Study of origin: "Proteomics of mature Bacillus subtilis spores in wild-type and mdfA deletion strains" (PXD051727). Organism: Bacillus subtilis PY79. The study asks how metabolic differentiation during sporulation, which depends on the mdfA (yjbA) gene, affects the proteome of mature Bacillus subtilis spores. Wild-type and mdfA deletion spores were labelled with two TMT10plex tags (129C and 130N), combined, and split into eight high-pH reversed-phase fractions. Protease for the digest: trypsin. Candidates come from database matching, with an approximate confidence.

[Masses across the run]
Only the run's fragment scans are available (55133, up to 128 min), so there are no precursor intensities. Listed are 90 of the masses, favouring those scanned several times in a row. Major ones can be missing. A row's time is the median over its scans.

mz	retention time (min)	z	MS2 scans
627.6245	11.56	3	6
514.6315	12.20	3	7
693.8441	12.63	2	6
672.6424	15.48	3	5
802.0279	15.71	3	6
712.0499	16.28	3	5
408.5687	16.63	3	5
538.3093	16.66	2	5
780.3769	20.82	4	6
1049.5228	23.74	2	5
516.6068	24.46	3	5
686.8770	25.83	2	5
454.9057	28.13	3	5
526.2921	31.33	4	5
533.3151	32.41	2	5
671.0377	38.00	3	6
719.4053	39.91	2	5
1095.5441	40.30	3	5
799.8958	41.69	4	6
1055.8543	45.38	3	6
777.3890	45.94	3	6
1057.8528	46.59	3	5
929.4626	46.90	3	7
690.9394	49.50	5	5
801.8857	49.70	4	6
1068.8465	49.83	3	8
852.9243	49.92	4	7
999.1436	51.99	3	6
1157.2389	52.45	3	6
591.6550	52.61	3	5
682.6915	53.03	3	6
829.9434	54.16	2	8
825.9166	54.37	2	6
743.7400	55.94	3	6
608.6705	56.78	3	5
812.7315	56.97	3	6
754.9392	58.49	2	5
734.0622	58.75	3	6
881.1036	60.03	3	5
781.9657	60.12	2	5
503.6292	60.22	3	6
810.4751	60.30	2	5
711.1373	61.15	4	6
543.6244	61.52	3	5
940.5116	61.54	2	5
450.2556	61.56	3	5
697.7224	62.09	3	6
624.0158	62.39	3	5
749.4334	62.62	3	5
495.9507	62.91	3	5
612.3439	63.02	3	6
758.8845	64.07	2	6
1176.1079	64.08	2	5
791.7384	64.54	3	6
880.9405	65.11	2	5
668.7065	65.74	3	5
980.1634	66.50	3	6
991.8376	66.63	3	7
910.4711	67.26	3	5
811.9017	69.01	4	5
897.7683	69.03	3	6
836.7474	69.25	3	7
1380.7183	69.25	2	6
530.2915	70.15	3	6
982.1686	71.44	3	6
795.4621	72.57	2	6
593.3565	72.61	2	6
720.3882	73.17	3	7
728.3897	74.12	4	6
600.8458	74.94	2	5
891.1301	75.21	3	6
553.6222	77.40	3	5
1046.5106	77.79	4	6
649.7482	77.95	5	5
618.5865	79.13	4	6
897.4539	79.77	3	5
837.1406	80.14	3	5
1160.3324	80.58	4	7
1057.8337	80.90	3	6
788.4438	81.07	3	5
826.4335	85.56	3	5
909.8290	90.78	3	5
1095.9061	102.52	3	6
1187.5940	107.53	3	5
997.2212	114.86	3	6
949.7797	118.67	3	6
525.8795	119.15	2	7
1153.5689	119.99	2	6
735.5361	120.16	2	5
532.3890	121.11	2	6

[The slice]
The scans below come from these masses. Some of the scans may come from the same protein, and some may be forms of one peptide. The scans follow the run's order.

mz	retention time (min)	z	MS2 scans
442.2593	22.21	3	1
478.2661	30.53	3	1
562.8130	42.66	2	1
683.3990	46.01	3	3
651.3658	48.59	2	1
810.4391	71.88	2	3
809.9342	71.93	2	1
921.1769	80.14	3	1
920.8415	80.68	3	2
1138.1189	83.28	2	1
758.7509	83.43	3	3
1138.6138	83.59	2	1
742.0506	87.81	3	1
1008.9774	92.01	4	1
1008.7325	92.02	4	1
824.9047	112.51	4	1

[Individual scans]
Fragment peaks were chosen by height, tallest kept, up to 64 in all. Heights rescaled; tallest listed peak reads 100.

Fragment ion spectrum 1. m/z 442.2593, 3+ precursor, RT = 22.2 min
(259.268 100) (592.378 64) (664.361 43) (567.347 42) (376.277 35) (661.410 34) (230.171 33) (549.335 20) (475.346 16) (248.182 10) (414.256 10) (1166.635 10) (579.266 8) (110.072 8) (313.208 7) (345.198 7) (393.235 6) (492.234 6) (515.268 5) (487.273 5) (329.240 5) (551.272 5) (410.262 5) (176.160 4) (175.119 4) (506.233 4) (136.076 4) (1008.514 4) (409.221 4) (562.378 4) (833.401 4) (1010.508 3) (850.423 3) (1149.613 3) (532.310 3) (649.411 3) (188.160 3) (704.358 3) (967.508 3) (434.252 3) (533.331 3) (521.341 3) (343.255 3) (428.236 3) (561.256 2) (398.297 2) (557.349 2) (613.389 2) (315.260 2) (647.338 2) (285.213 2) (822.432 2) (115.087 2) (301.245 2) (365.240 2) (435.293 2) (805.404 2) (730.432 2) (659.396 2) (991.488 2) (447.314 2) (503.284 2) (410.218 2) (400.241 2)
Identified fragments: 136.076 imm. Y, 230.171 intact tag, 365.240 a1, 376.277 y1, 393.235 b1, 475.346 y2, 521.341 a2, 532.310 b2-NH3, 549.335 b2, 647.338 b3-NH3, 661.410 y4, 664.361 b3, 704.358 b4-NH3, 822.432 a5, 833.401 b5-NH3, 850.423 b5
Candidate: [TMT6plex]-YRDGEVK[TMT6plex], 95%

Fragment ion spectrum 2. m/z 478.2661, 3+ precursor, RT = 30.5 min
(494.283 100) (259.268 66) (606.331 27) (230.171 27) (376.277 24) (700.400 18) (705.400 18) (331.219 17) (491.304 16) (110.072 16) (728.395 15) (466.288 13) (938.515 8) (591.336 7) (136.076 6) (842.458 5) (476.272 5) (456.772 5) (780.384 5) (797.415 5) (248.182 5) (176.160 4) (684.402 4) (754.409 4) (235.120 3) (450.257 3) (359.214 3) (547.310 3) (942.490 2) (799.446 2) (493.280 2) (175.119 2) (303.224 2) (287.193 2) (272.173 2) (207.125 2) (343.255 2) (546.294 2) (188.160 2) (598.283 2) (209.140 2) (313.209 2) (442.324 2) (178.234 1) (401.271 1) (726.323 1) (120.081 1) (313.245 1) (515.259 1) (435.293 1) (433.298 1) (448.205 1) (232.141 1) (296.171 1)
Identified fragments: 110.072 imm. H, 136.076 imm. Y, 207.125 internal PH-CO, 230.171 intact tag, 235.120 internal PH, 303.224 a1, 331.219 b1, 376.277 y1, 466.288 a2, 476.272 b2-H2O, 491.304 y2, 494.283 b2, 591.336 b3, 606.331 y3, 700.400 a4, 705.400 y4, 728.395 b4, 842.458 y5, 942.490 b6
Candidate: [TMT6plex]-TYPHVDDK[TMT6plex], 99%

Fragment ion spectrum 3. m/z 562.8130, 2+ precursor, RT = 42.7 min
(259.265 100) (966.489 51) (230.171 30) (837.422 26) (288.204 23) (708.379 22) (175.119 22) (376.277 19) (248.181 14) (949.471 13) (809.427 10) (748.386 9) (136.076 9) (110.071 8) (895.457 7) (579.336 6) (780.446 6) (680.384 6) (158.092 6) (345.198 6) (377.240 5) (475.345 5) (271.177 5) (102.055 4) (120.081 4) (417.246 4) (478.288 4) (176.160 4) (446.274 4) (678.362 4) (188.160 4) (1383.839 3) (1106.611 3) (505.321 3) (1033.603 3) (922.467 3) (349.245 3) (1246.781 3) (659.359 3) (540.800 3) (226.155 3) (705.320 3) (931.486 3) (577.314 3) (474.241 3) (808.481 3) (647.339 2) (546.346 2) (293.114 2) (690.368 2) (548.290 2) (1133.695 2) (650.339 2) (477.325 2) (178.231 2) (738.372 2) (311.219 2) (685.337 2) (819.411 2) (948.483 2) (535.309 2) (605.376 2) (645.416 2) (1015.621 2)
Identified fragments: 102.055 imm. E, 120.081 imm. F, 158.092 y1-NH3, 175.119 y1, 230.171 intact tag, 271.177 y2-NH3, 288.204 y2, 349.245 a1, 377.240 b1, 417.246 y3, 478.288 b2, 579.336 b3, 647.339 y5, 680.384 a4, 690.368 b4-H2O, 708.379 b4, 748.386 y6, 809.427 a5, 819.411 b5-H2O, 837.422 b5
Candidate: [TMT6plex]-FTTEELR, 99%

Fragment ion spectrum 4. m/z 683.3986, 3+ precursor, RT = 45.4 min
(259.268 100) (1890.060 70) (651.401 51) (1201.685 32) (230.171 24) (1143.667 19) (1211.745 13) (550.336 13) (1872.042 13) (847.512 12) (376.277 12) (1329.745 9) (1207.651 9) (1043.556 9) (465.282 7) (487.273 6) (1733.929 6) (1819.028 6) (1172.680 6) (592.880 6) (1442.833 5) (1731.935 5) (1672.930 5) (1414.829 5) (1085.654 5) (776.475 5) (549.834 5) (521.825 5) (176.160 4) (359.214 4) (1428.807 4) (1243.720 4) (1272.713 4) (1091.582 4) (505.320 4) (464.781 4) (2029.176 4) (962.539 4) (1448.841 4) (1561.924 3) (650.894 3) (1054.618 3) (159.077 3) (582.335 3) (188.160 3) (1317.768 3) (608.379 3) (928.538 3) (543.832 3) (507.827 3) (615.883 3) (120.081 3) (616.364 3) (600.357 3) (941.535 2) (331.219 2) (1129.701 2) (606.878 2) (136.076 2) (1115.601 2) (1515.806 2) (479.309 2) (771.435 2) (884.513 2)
Identified fragments: 230.171 intact tag, 331.219 a1, 359.214 b1, 376.277 y1, 479.309 b4++, 487.273 b2, 505.320 y2, 543.832 b5++, 600.357 b3, 776.475 y5, 847.512 y6, 962.539 y7, 1091.582 y8, 1201.685 b6, 1272.713 b7, 1329.745 b8, 1414.829 a9, 1442.833 b9, 1448.841 y9, 1561.924 y10, 1672.930 b11
Candidate: [TMT6plex]-EQIK[TMT6plex]EDAGLTEK[TMT6plex], 99%

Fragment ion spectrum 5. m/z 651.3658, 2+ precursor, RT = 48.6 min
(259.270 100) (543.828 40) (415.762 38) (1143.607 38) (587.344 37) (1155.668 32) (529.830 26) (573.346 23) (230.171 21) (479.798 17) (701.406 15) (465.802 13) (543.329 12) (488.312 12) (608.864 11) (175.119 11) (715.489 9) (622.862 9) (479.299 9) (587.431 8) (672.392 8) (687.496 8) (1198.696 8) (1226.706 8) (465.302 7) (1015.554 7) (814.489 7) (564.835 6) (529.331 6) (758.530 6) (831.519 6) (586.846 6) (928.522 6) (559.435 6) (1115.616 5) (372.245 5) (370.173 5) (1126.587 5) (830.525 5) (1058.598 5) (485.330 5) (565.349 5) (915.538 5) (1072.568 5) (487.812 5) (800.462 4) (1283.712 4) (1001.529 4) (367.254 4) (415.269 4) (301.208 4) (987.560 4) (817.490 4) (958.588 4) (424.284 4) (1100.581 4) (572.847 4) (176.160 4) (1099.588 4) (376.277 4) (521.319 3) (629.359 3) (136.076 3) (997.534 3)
Identified fragments: 175.119 y1, 230.171 intact tag, 301.208 b1, 370.173 y3-NH3, 372.245 b2, 485.330 b3, 701.406 b5, 814.489 b6, 915.538 b7, 1001.529 y9
Candidate: [TMT6plex]-AALSELTPDR, 90%

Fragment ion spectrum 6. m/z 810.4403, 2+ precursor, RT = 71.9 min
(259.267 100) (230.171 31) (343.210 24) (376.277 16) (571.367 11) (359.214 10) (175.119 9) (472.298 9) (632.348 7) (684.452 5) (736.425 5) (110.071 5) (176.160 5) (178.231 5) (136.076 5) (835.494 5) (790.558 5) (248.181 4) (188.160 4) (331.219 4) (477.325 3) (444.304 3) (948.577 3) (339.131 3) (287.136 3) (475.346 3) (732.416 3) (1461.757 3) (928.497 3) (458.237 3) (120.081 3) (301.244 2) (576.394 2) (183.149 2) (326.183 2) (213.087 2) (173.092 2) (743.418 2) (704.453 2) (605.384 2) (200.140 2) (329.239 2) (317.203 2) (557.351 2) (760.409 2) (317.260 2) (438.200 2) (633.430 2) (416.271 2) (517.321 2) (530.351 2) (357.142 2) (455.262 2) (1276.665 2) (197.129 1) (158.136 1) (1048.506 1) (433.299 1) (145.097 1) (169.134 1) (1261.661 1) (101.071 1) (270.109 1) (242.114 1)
Identified fragments: 120.081 imm. F, 175.119 y1, 230.171 intact tag, 326.183 y3-NH3, 331.219 a1, 343.210 y3, 359.214 b1, 444.304 a2, 458.237 y4, 472.298 b2, 571.367 b3, 684.452 b4, 1048.506 y10, 1276.665 b10
Candidate: [TMT6plex]-EIVIFGSADDPAR via the M+1 peak, 99%

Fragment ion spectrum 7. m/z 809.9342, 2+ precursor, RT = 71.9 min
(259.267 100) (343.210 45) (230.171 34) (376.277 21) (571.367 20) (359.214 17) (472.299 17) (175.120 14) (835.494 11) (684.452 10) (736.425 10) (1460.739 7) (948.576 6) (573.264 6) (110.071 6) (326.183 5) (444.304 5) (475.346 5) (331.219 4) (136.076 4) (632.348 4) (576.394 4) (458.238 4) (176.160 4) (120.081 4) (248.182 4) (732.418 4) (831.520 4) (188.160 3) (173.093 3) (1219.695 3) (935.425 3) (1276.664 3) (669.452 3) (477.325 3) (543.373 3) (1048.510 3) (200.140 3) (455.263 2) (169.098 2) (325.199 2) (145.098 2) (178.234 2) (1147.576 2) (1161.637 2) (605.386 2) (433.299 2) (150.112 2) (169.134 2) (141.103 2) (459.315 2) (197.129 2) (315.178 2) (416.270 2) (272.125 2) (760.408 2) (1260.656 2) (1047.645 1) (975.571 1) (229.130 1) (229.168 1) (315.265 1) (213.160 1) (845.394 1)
Identified fragments: 120.081 imm. F, 175.120 y1, 229.130 y2-NH3, 230.171 intact tag, 325.199 y3-H2O, 326.183 y3-NH3, 331.219 a1, 343.210 y3, 359.214 b1, 444.304 a2, 458.238 y4, 472.299 b2, 543.373 a3, 571.367 b3, 573.264 y5, 684.452 b4, 831.520 b5, 935.425 y9, 975.571 b7, 1048.510 y10, 1147.576 y11, 1161.637 b9, 1260.656 y12, 1276.664 b10
Candidate: [TMT6plex]-EIVIFGSADDPAR, 99%

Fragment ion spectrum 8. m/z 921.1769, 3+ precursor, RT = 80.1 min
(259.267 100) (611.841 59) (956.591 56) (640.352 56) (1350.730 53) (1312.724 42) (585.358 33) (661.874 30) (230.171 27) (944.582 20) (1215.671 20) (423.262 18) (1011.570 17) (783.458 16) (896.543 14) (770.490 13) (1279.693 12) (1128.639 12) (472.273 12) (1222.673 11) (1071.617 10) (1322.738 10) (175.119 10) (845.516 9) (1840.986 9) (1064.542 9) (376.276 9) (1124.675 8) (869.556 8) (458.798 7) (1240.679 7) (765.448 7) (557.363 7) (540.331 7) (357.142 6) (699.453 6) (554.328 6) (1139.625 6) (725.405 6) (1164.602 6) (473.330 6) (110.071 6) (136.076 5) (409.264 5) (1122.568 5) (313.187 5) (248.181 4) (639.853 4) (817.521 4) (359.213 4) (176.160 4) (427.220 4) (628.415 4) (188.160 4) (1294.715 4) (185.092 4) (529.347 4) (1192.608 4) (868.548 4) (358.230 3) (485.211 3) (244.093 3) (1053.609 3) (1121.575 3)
Identified fragments: 136.076 imm. Y, 175.119 y1, 185.092 internal PS, 230.171 intact tag, 244.093 internal DGA, 357.142 internal PSGN[Deamidated], 359.213 b1, 423.262 b3++, 529.347 y4, 554.328 b5++, 611.841 b6++, 628.415 y5, 640.352 b7++, 699.453 y6, 725.405 b9++, 770.490 y7, 817.521 a3, 845.516 b3, 869.556 y8, 944.582 b4, 956.591 y9, 1053.609 y10-H2O, 1071.617 y10, 1128.639 y11, 1215.671 y12, 1222.673 b6, 1279.693 b7, 1294.715 y13-H2O, 1312.724 y13, 1322.738 a8, 1350.730 b8
Candidate: [TMT6plex]-EK[TMT6plex]EVYDGAVPSGN[Deamidated]SVAAVQLLR, 99%

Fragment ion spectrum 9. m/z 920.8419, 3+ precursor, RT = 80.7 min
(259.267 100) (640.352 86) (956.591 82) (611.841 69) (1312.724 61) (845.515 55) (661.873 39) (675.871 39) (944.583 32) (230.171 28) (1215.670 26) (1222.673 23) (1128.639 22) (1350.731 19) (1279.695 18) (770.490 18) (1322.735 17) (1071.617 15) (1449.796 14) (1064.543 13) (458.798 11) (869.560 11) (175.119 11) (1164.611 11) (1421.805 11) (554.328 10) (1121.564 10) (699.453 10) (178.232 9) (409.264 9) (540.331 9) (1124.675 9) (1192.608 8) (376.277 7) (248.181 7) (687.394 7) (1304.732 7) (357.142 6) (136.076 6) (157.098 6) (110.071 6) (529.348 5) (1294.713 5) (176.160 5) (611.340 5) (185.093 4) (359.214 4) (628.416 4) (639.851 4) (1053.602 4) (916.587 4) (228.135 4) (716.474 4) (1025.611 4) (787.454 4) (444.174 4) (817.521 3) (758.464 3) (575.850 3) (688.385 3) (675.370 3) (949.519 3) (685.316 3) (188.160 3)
Against scan 8, the neutral mass is about 1.01 Da lighter. Shared peaks include scan 8's b8, y1, y4, y5, y6, y7, y8 and y9.
Identified fragments: 136.076 imm. Y, 157.098 internal PS-CO, 175.119 y1, 185.093 internal PS, 228.135 internal VQ, 230.171 intact tag, 359.214 b1, 529.348 y4, 554.328 b5++, 611.841 b6++, 628.416 y5, 640.352 b7++, 675.871 b8++, 699.453 y6, 716.474 b2, 770.490 y7, 817.521 a3, 845.515 b3, 869.560 y8, 916.587 a4, 944.583 b4, 949.519 y19-H2O++, 956.591 y9, 1053.602 y10-NH3, 1222.673 b6, 1279.695 b7, 1294.713 y13-NH3, 1322.735 a8, 1350.731 b8, 1421.805 a9, 1449.796 b9
Candidate: [TMT6plex]-EK[TMT6plex]EVYDGAVPSGNSVAAVQLLR, 90%

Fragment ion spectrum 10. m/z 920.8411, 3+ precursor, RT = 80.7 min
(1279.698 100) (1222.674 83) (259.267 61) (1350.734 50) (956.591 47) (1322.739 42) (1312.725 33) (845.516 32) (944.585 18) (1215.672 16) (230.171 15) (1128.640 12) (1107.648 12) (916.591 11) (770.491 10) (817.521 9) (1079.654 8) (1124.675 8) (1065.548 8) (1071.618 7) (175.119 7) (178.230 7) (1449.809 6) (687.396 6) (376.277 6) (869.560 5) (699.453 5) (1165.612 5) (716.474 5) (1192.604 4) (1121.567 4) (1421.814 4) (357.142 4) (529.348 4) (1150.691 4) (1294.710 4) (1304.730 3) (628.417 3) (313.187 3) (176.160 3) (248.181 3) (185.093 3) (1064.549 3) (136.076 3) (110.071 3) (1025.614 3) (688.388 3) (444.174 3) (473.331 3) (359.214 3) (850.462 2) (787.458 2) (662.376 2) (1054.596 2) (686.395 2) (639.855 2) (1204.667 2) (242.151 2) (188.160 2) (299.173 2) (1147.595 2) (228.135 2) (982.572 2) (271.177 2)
The same precursor as scan 9 and at about the same time. The peaks in common include scan 9's b9, y1, y4, y5, y6, y7, y8 and y9.
Identified fragments: 136.076 imm. Y, 175.119 y1, 185.093 internal PS, 228.135 internal VQ, 230.171 intact tag, 242.151 internal QL, 271.177 y2-NH3, 299.173 internal AVQ, 359.214 b1, 529.348 y4, 628.417 y5, 699.453 y6, 716.474 b2, 770.491 y7, 817.521 a3, 845.516 b3, 869.560 y8, 916.591 a4, 944.585 b4, 956.591 y9, 1079.654 a5, 1107.648 b5, 1204.667 b6-H2O, 1222.674 b6, 1279.698 b7, 1294.710 y13-NH3, 1322.739 a8, 1350.734 b8, 1421.814 a9, 1449.809 b9
Candidate: [TMT6plex]-EK[TMT6plex]EVYDGAVPSGNSVAAVQLLR, 90%

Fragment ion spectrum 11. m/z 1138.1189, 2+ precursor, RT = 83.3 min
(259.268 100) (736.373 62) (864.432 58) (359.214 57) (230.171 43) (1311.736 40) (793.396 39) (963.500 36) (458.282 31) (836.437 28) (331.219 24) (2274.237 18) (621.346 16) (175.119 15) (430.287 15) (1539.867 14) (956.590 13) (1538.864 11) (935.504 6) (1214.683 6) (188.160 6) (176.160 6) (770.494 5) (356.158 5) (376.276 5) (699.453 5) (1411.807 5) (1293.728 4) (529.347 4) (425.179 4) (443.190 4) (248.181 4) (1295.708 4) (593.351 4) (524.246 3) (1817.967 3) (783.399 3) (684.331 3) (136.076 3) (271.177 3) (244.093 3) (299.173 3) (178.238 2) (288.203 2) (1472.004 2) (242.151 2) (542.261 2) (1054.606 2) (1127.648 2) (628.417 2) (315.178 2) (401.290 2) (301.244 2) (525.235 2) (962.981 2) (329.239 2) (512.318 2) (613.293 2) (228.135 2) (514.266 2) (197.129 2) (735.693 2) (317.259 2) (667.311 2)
Identified fragments: 136.076 imm. Y, 175.119 y1, 197.129 internal VP, 228.135 internal VQ, 230.171 intact tag, 242.151 internal QL, 244.093 internal DGA, 271.177 y2-NH3, 288.203 y2, 299.173 internal AVQ, 331.219 a1, 356.158 internal PSGN, 359.214 b1, 401.290 y3, 430.287 a2, 443.190 internal PSGNS, 458.282 b2, 512.318 y4-NH3, 529.347 y4, 542.261 internal PSGNSV, 593.351 a3, 621.346 b3, 628.417 y5, 699.453 y6, 736.373 b4, 770.494 y7, 793.396 b5, 836.437 a6, 864.432 b6, 935.504 a7, 956.590 y9, 963.500 b7, 1127.648 y11, 1214.683 y12, 1293.728 y13-H2O, 1311.736 y13, 1538.864 y16, 1539.867 y16 M+1, 2274.237 precursor
Candidate: [TMT6plex]-EVYDGAVPSGNSVAAVQLLR via the M+1 peak, 99%

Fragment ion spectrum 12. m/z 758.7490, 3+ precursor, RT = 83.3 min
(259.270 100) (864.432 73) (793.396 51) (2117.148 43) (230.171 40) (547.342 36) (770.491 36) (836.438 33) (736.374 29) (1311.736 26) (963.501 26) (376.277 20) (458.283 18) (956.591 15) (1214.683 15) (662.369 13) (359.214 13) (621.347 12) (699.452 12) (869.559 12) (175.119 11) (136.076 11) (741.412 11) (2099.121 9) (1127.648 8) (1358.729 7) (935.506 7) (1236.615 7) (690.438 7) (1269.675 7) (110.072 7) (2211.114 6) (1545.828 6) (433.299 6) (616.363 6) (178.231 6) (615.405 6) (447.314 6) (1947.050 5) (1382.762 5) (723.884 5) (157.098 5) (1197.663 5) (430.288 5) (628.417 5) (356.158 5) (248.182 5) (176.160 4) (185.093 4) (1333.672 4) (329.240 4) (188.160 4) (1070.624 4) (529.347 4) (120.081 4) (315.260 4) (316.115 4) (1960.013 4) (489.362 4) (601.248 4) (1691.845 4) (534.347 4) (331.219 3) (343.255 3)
Compared with scan 10, this peptide measures about 486.28 Da lighter. Shared peaks include scan 10's b1, y1, y4, y5, y6, y7, y8 and y9.
Identified fragments: 136.076 imm. Y, 157.098 internal PS-CO, 175.119 y1, 185.093 internal PS, 230.171 intact tag, 331.219 a1, 356.158 internal PSGN, 359.214 b1, 430.288 a2, 458.283 b2, 529.347 y4, 621.347 b3, 628.417 y5, 699.452 y6, 736.374 b4, 770.491 y7, 793.396 b5, 836.438 a6, 864.432 b6, 869.559 y8, 935.506 a7, 956.591 y9, 963.501 b7, 1127.648 y11, 1197.663 y12-NH3, 1214.683 y12, 1311.736 y13
Candidate: [TMT6plex]-EVYDGAVPSGNSVAAVQLLR, 99%

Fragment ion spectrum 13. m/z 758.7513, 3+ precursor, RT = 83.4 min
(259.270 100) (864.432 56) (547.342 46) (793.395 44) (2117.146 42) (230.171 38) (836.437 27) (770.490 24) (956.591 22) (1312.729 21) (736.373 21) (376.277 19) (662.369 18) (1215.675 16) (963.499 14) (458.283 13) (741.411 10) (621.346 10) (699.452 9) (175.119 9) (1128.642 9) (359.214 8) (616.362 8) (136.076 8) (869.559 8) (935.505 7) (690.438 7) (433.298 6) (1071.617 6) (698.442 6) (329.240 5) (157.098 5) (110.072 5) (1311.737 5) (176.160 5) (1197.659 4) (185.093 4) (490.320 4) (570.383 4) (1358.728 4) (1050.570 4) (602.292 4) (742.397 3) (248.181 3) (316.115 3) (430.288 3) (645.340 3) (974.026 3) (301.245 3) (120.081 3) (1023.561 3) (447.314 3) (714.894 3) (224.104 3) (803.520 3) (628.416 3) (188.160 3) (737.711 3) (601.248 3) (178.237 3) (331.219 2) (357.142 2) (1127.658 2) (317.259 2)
Same precursor as scan 12 and at about the same time. The peaks in common include that scan's y1, y5, y6, y7, y8, y9, y11 and y13.
Identified fragments: 136.076 imm. Y, 175.119 y1, 230.171 intact tag, 331.219 a1, 359.214 b1, 430.288 a2, 458.283 b2, 621.346 b3, 628.416 y5, 699.452 y6, 736.373 b4, 770.490 y7, 793.395 b5, 836.437 a6, 864.432 b6, 869.559 y8, 935.505 a7, 956.591 y9, 963.499 b7, 1127.658 y11, 1197.659 y12-NH3, 1311.737 y13
Candidate: [TMT6plex]-EVYDGAVPSGNSVAAVQLLR, 99%

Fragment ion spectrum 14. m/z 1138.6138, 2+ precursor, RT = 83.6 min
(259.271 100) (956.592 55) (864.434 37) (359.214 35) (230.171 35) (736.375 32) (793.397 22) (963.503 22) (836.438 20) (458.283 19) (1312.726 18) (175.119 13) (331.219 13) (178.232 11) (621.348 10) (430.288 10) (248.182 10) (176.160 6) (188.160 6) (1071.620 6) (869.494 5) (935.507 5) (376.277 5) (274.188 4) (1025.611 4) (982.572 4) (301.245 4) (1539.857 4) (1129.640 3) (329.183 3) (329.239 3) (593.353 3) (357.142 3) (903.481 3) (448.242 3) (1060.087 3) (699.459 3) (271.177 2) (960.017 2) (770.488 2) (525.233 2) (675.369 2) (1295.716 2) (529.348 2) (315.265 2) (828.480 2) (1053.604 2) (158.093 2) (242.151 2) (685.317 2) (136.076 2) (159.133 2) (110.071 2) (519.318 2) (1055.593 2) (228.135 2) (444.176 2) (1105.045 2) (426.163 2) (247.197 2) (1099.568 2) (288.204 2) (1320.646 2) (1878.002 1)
Identified fragments: 136.076 imm. Y, 158.093 y1-NH3, 175.119 y1, 228.135 internal VQ, 230.171 intact tag, 242.151 internal QL, 271.177 y2-NH3, 288.204 y2, 329.183 internal SVAA, 331.219 a1, 357.142 internal PSGN[Deamidated], 359.214 b1, 430.288 a2, 444.176 internal PSGN[Deamidated]S, 458.283 b2, 529.348 y4, 593.353 a3, 621.348 b3, 699.459 y6, 736.375 b4, 770.488 y7, 793.397 b5, 836.438 a6, 864.434 b6, 935.507 a7, 956.592 y9, 963.503 b7, 1053.604 y10-H2O, 1071.620 y10, 1312.726 y13, 1539.857 y16
Candidate: [TMT6plex]-EVYDGAVPSGN[Deamidated]SVAAVQLLR via the M+1 peak, 90%

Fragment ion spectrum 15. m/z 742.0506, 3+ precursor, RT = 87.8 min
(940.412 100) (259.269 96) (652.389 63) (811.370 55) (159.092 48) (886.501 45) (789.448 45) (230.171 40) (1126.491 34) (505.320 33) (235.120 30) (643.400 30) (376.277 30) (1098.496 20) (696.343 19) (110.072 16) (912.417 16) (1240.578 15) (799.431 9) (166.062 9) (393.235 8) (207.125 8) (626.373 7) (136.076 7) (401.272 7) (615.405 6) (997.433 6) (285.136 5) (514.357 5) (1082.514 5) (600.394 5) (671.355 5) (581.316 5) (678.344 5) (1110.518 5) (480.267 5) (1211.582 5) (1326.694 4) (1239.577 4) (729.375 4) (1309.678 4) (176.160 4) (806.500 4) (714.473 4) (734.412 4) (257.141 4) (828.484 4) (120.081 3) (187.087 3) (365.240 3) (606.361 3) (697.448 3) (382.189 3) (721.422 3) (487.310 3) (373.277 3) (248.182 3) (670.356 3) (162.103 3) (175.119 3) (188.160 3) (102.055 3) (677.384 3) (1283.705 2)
Identified fragments: 102.055 imm. E, 110.072 imm. H, 120.081 imm. F, 136.076 imm. Y, 159.092 imm. W, 207.125 internal PH-CO, 230.171 intact tag, 235.120 internal PH, 257.141 internal HF-CO, 285.136 internal HF, 365.240 a1, 376.277 y1, 382.189 internal PHF, 393.235 b1, 480.267 b2, 487.310 y2-H2O, 505.320 y2, 581.316 b3, 652.389 y3, 696.343 b4, 789.448 y4, 811.370 b5, 886.501 y5, 912.417 a6, 940.412 b6, 1098.496 a7, 1126.491 b7, 1211.582 a8, 1239.577 b8
Candidate: [TMT6plex]-YSTDDEWLVPHFEK[TMT6plex], 99%

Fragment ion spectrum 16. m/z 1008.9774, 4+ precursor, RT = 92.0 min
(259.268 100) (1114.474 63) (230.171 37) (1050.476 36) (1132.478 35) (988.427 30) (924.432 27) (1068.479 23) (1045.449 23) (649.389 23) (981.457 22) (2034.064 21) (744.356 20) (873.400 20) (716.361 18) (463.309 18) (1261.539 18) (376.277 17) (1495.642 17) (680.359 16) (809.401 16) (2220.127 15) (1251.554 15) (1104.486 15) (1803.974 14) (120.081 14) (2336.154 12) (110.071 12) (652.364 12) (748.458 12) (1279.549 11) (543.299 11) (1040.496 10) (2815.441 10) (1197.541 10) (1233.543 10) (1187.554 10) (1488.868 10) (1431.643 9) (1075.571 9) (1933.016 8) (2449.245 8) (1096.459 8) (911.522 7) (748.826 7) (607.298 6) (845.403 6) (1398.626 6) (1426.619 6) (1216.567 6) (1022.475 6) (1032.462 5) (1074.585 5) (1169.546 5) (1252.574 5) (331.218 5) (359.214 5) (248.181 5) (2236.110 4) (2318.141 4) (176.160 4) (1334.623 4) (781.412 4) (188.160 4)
Identified fragments: 110.071 imm. H, 120.081 imm. F, 230.171 intact tag, 331.218 a1, 359.214 b1, 376.277 y1, 463.309 y2, 543.299 b3-CH4SO, 607.298 b3, 649.389 y3, 680.359 b4-CH4SO, 716.361 a4, 744.356 b4, 748.458 y4, 809.401 b5-CH4SO, 845.403 a5, 873.400 b5, 911.522 y5, 924.432 b6-CH4SO, 981.457 b7-CH4SO, 988.427 b6, 1045.449 b7, 1068.479 b8-CH4SO, 1074.585 y6, 1104.486 a8, 1114.474 b8-H2O, 1132.478 b8, 1251.554 a9, 1261.539 b9-H2O, 1279.549 b9, 1398.626 a10, 1426.619 b10, 1488.868 y8, 1495.642 b11-H2O, 1803.974 y11, 1933.016 y12, 2034.064 y13, 2220.127 y15, 2318.141 y16-NH3
Candidate: [TMT6plex]-EM[Oxidation]THEDGSFFSALDADTEGEEGK[TMT6plex]YYVWSK[TMT6plex] via the M+1 peak, 99%

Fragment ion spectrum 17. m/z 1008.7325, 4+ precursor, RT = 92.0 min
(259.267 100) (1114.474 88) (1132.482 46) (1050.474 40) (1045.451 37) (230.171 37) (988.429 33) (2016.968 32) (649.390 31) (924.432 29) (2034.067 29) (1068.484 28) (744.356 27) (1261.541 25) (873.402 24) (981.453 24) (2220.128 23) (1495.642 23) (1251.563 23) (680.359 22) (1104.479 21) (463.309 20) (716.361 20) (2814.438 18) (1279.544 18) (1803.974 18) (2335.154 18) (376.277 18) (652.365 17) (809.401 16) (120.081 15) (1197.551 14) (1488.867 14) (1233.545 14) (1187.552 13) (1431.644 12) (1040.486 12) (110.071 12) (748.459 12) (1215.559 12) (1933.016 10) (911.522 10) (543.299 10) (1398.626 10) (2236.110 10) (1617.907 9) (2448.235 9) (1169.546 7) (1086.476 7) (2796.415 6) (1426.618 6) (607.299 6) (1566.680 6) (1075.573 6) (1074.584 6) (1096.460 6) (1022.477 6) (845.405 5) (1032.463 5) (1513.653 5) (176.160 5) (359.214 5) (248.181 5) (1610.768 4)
Identified fragments: 110.071 imm. H, 120.081 imm. F, 230.171 intact tag, 359.214 b1, 376.277 y1, 463.309 y2, 543.299 b3-CH4SO, 607.299 b3, 649.390 y3, 680.359 b4-CH4SO, 716.361 a4, 744.356 b4, 748.459 y4, 809.401 b5-CH4SO, 845.405 a5, 873.402 b5, 911.522 y5, 924.432 b6-CH4SO, 981.453 b7-CH4SO, 988.429 b6, 1045.451 b7, 1068.484 b8-CH4SO, 1074.584 y6, 1114.474 b8-H2O, 1132.482 b8, 1215.559 b9-CH4SO, 1251.563 a9, 1261.541 b9-H2O, 1279.544 b9, 1398.626 a10, 1426.618 b10, 1488.867 y8, 1495.642 b11-H2O, 1513.653 b11, 1566.680 b12-H2O, 1617.907 y9, 1803.974 y11, 1933.016 y12, 2034.067 y13, 2220.128 y15, 2335.154 y16, 2448.235 y17
Candidate: [TMT6plex]-EM[Oxidation]THEDGSFFSALDADTEGEEGK[TMT6plex]YYVWSK[TMT6plex], 99%

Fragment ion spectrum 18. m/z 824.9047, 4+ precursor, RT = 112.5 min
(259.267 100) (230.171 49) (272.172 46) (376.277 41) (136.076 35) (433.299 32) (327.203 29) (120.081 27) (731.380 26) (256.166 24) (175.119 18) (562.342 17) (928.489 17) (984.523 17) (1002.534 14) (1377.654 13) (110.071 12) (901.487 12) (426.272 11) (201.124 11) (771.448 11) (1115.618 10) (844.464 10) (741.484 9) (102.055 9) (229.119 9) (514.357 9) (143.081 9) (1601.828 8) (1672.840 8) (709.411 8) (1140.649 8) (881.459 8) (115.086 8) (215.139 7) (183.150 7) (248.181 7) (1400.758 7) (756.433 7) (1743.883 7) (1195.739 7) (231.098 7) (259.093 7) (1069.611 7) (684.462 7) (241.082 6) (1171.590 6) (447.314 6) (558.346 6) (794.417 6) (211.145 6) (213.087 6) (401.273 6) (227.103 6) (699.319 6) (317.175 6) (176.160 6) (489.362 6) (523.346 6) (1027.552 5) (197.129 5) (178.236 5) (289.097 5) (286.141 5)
Identified fragments: 102.055 imm. E, 120.081 imm. F, 136.076 imm. Y, 230.171 intact tag, 286.141 internal LGD, 376.277 y1, 433.299 y2, 562.342 y3, 709.411 y4, 731.380 b5, 844.464 b6, 881.459 y6, 901.487 b7, 984.523 b8-H2O, 1002.534 b8, 1115.618 b9
Candidate: [TMT6plex]-TLGDDLGTLYC[Carbamidomethyl]QVYDITEEGN[Deamidated]FEGK[TMT6plex], 85%

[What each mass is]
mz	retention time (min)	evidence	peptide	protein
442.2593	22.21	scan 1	[TMT6plex]-YRDGEVK[TMT6plex]	yyaL
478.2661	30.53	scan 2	[TMT6plex]-TYPHVDDK[TMT6plex]	yyaL
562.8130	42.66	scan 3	[TMT6plex]-FTTEELR	kduI
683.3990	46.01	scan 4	[TMT6plex]-EQIK[TMT6plex]EDAGLTEK[TMT6plex]	yyaL
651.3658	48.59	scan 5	[TMT6plex]-AALSELTPDR	kduI
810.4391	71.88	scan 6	[TMT6plex]-EIVIFGSADDPAR via the M+1 peak	yyaL
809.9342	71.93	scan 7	[TMT6plex]-EIVIFGSADDPAR	yyaL
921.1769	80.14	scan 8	[TMT6plex]-EK[TMT6plex]EVYDGAVPSGN[Deamidated]SVAAVQLLR	yyaL
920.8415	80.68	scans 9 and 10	[TMT6plex]-EK[TMT6plex]EVYDGAVPSGNSVAAVQLLR	yyaL
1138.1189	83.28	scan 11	[TMT6plex]-EVYDGAVPSGNSVAAVQLLR via the M+1 peak	yyaL
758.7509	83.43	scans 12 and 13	[TMT6plex]-EVYDGAVPSGNSVAAVQLLR	yyaL
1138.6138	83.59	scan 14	[TMT6plex]-EVYDGAVPSGN[Deamidated]SVAAVQLLR via the M+1 peak	yyaL
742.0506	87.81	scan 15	[TMT6plex]-YSTDDEWLVPHFEK[TMT6plex]	yyaL
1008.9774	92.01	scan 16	[TMT6plex]-EM[Oxidation]THEDGSFFSALDADTEGEEGK[TMT6plex]YYVWSK[TMT6plex] via the M+1 peak	yyaL
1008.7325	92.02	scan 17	[TMT6plex]-EM[Oxidation]THEDGSFFSALDADTEGEEGK[TMT6plex]YYVWSK[TMT6plex]	yyaL
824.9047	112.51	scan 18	[TMT6plex]-TLGDDLGTLYC[Carbamidomethyl]QVYDITEEGN[Deamidated]FEGK[TMT6plex]	yyaL

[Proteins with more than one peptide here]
- Scans 1, 2, 4, 6, 7, 8, 9, 10, 11, 12, 13, 14, 15, 16, 17 and 18: 9 peptides of Uncharacterized protein YyaL (yyaL, P37512). These scans cover residues 257-270, 308-336, 342-366, 377-388, 409-416, 466-472, 536-557 and 605-617 of its 689 residues.
- Scans 3 and 5: 2 peptides of 4-deoxy-L-threo-5-hexosulose-uronate ketol-isomerase (kduI, P50843). These scans cover residues 15-21 and 139-148 of its 275 residues.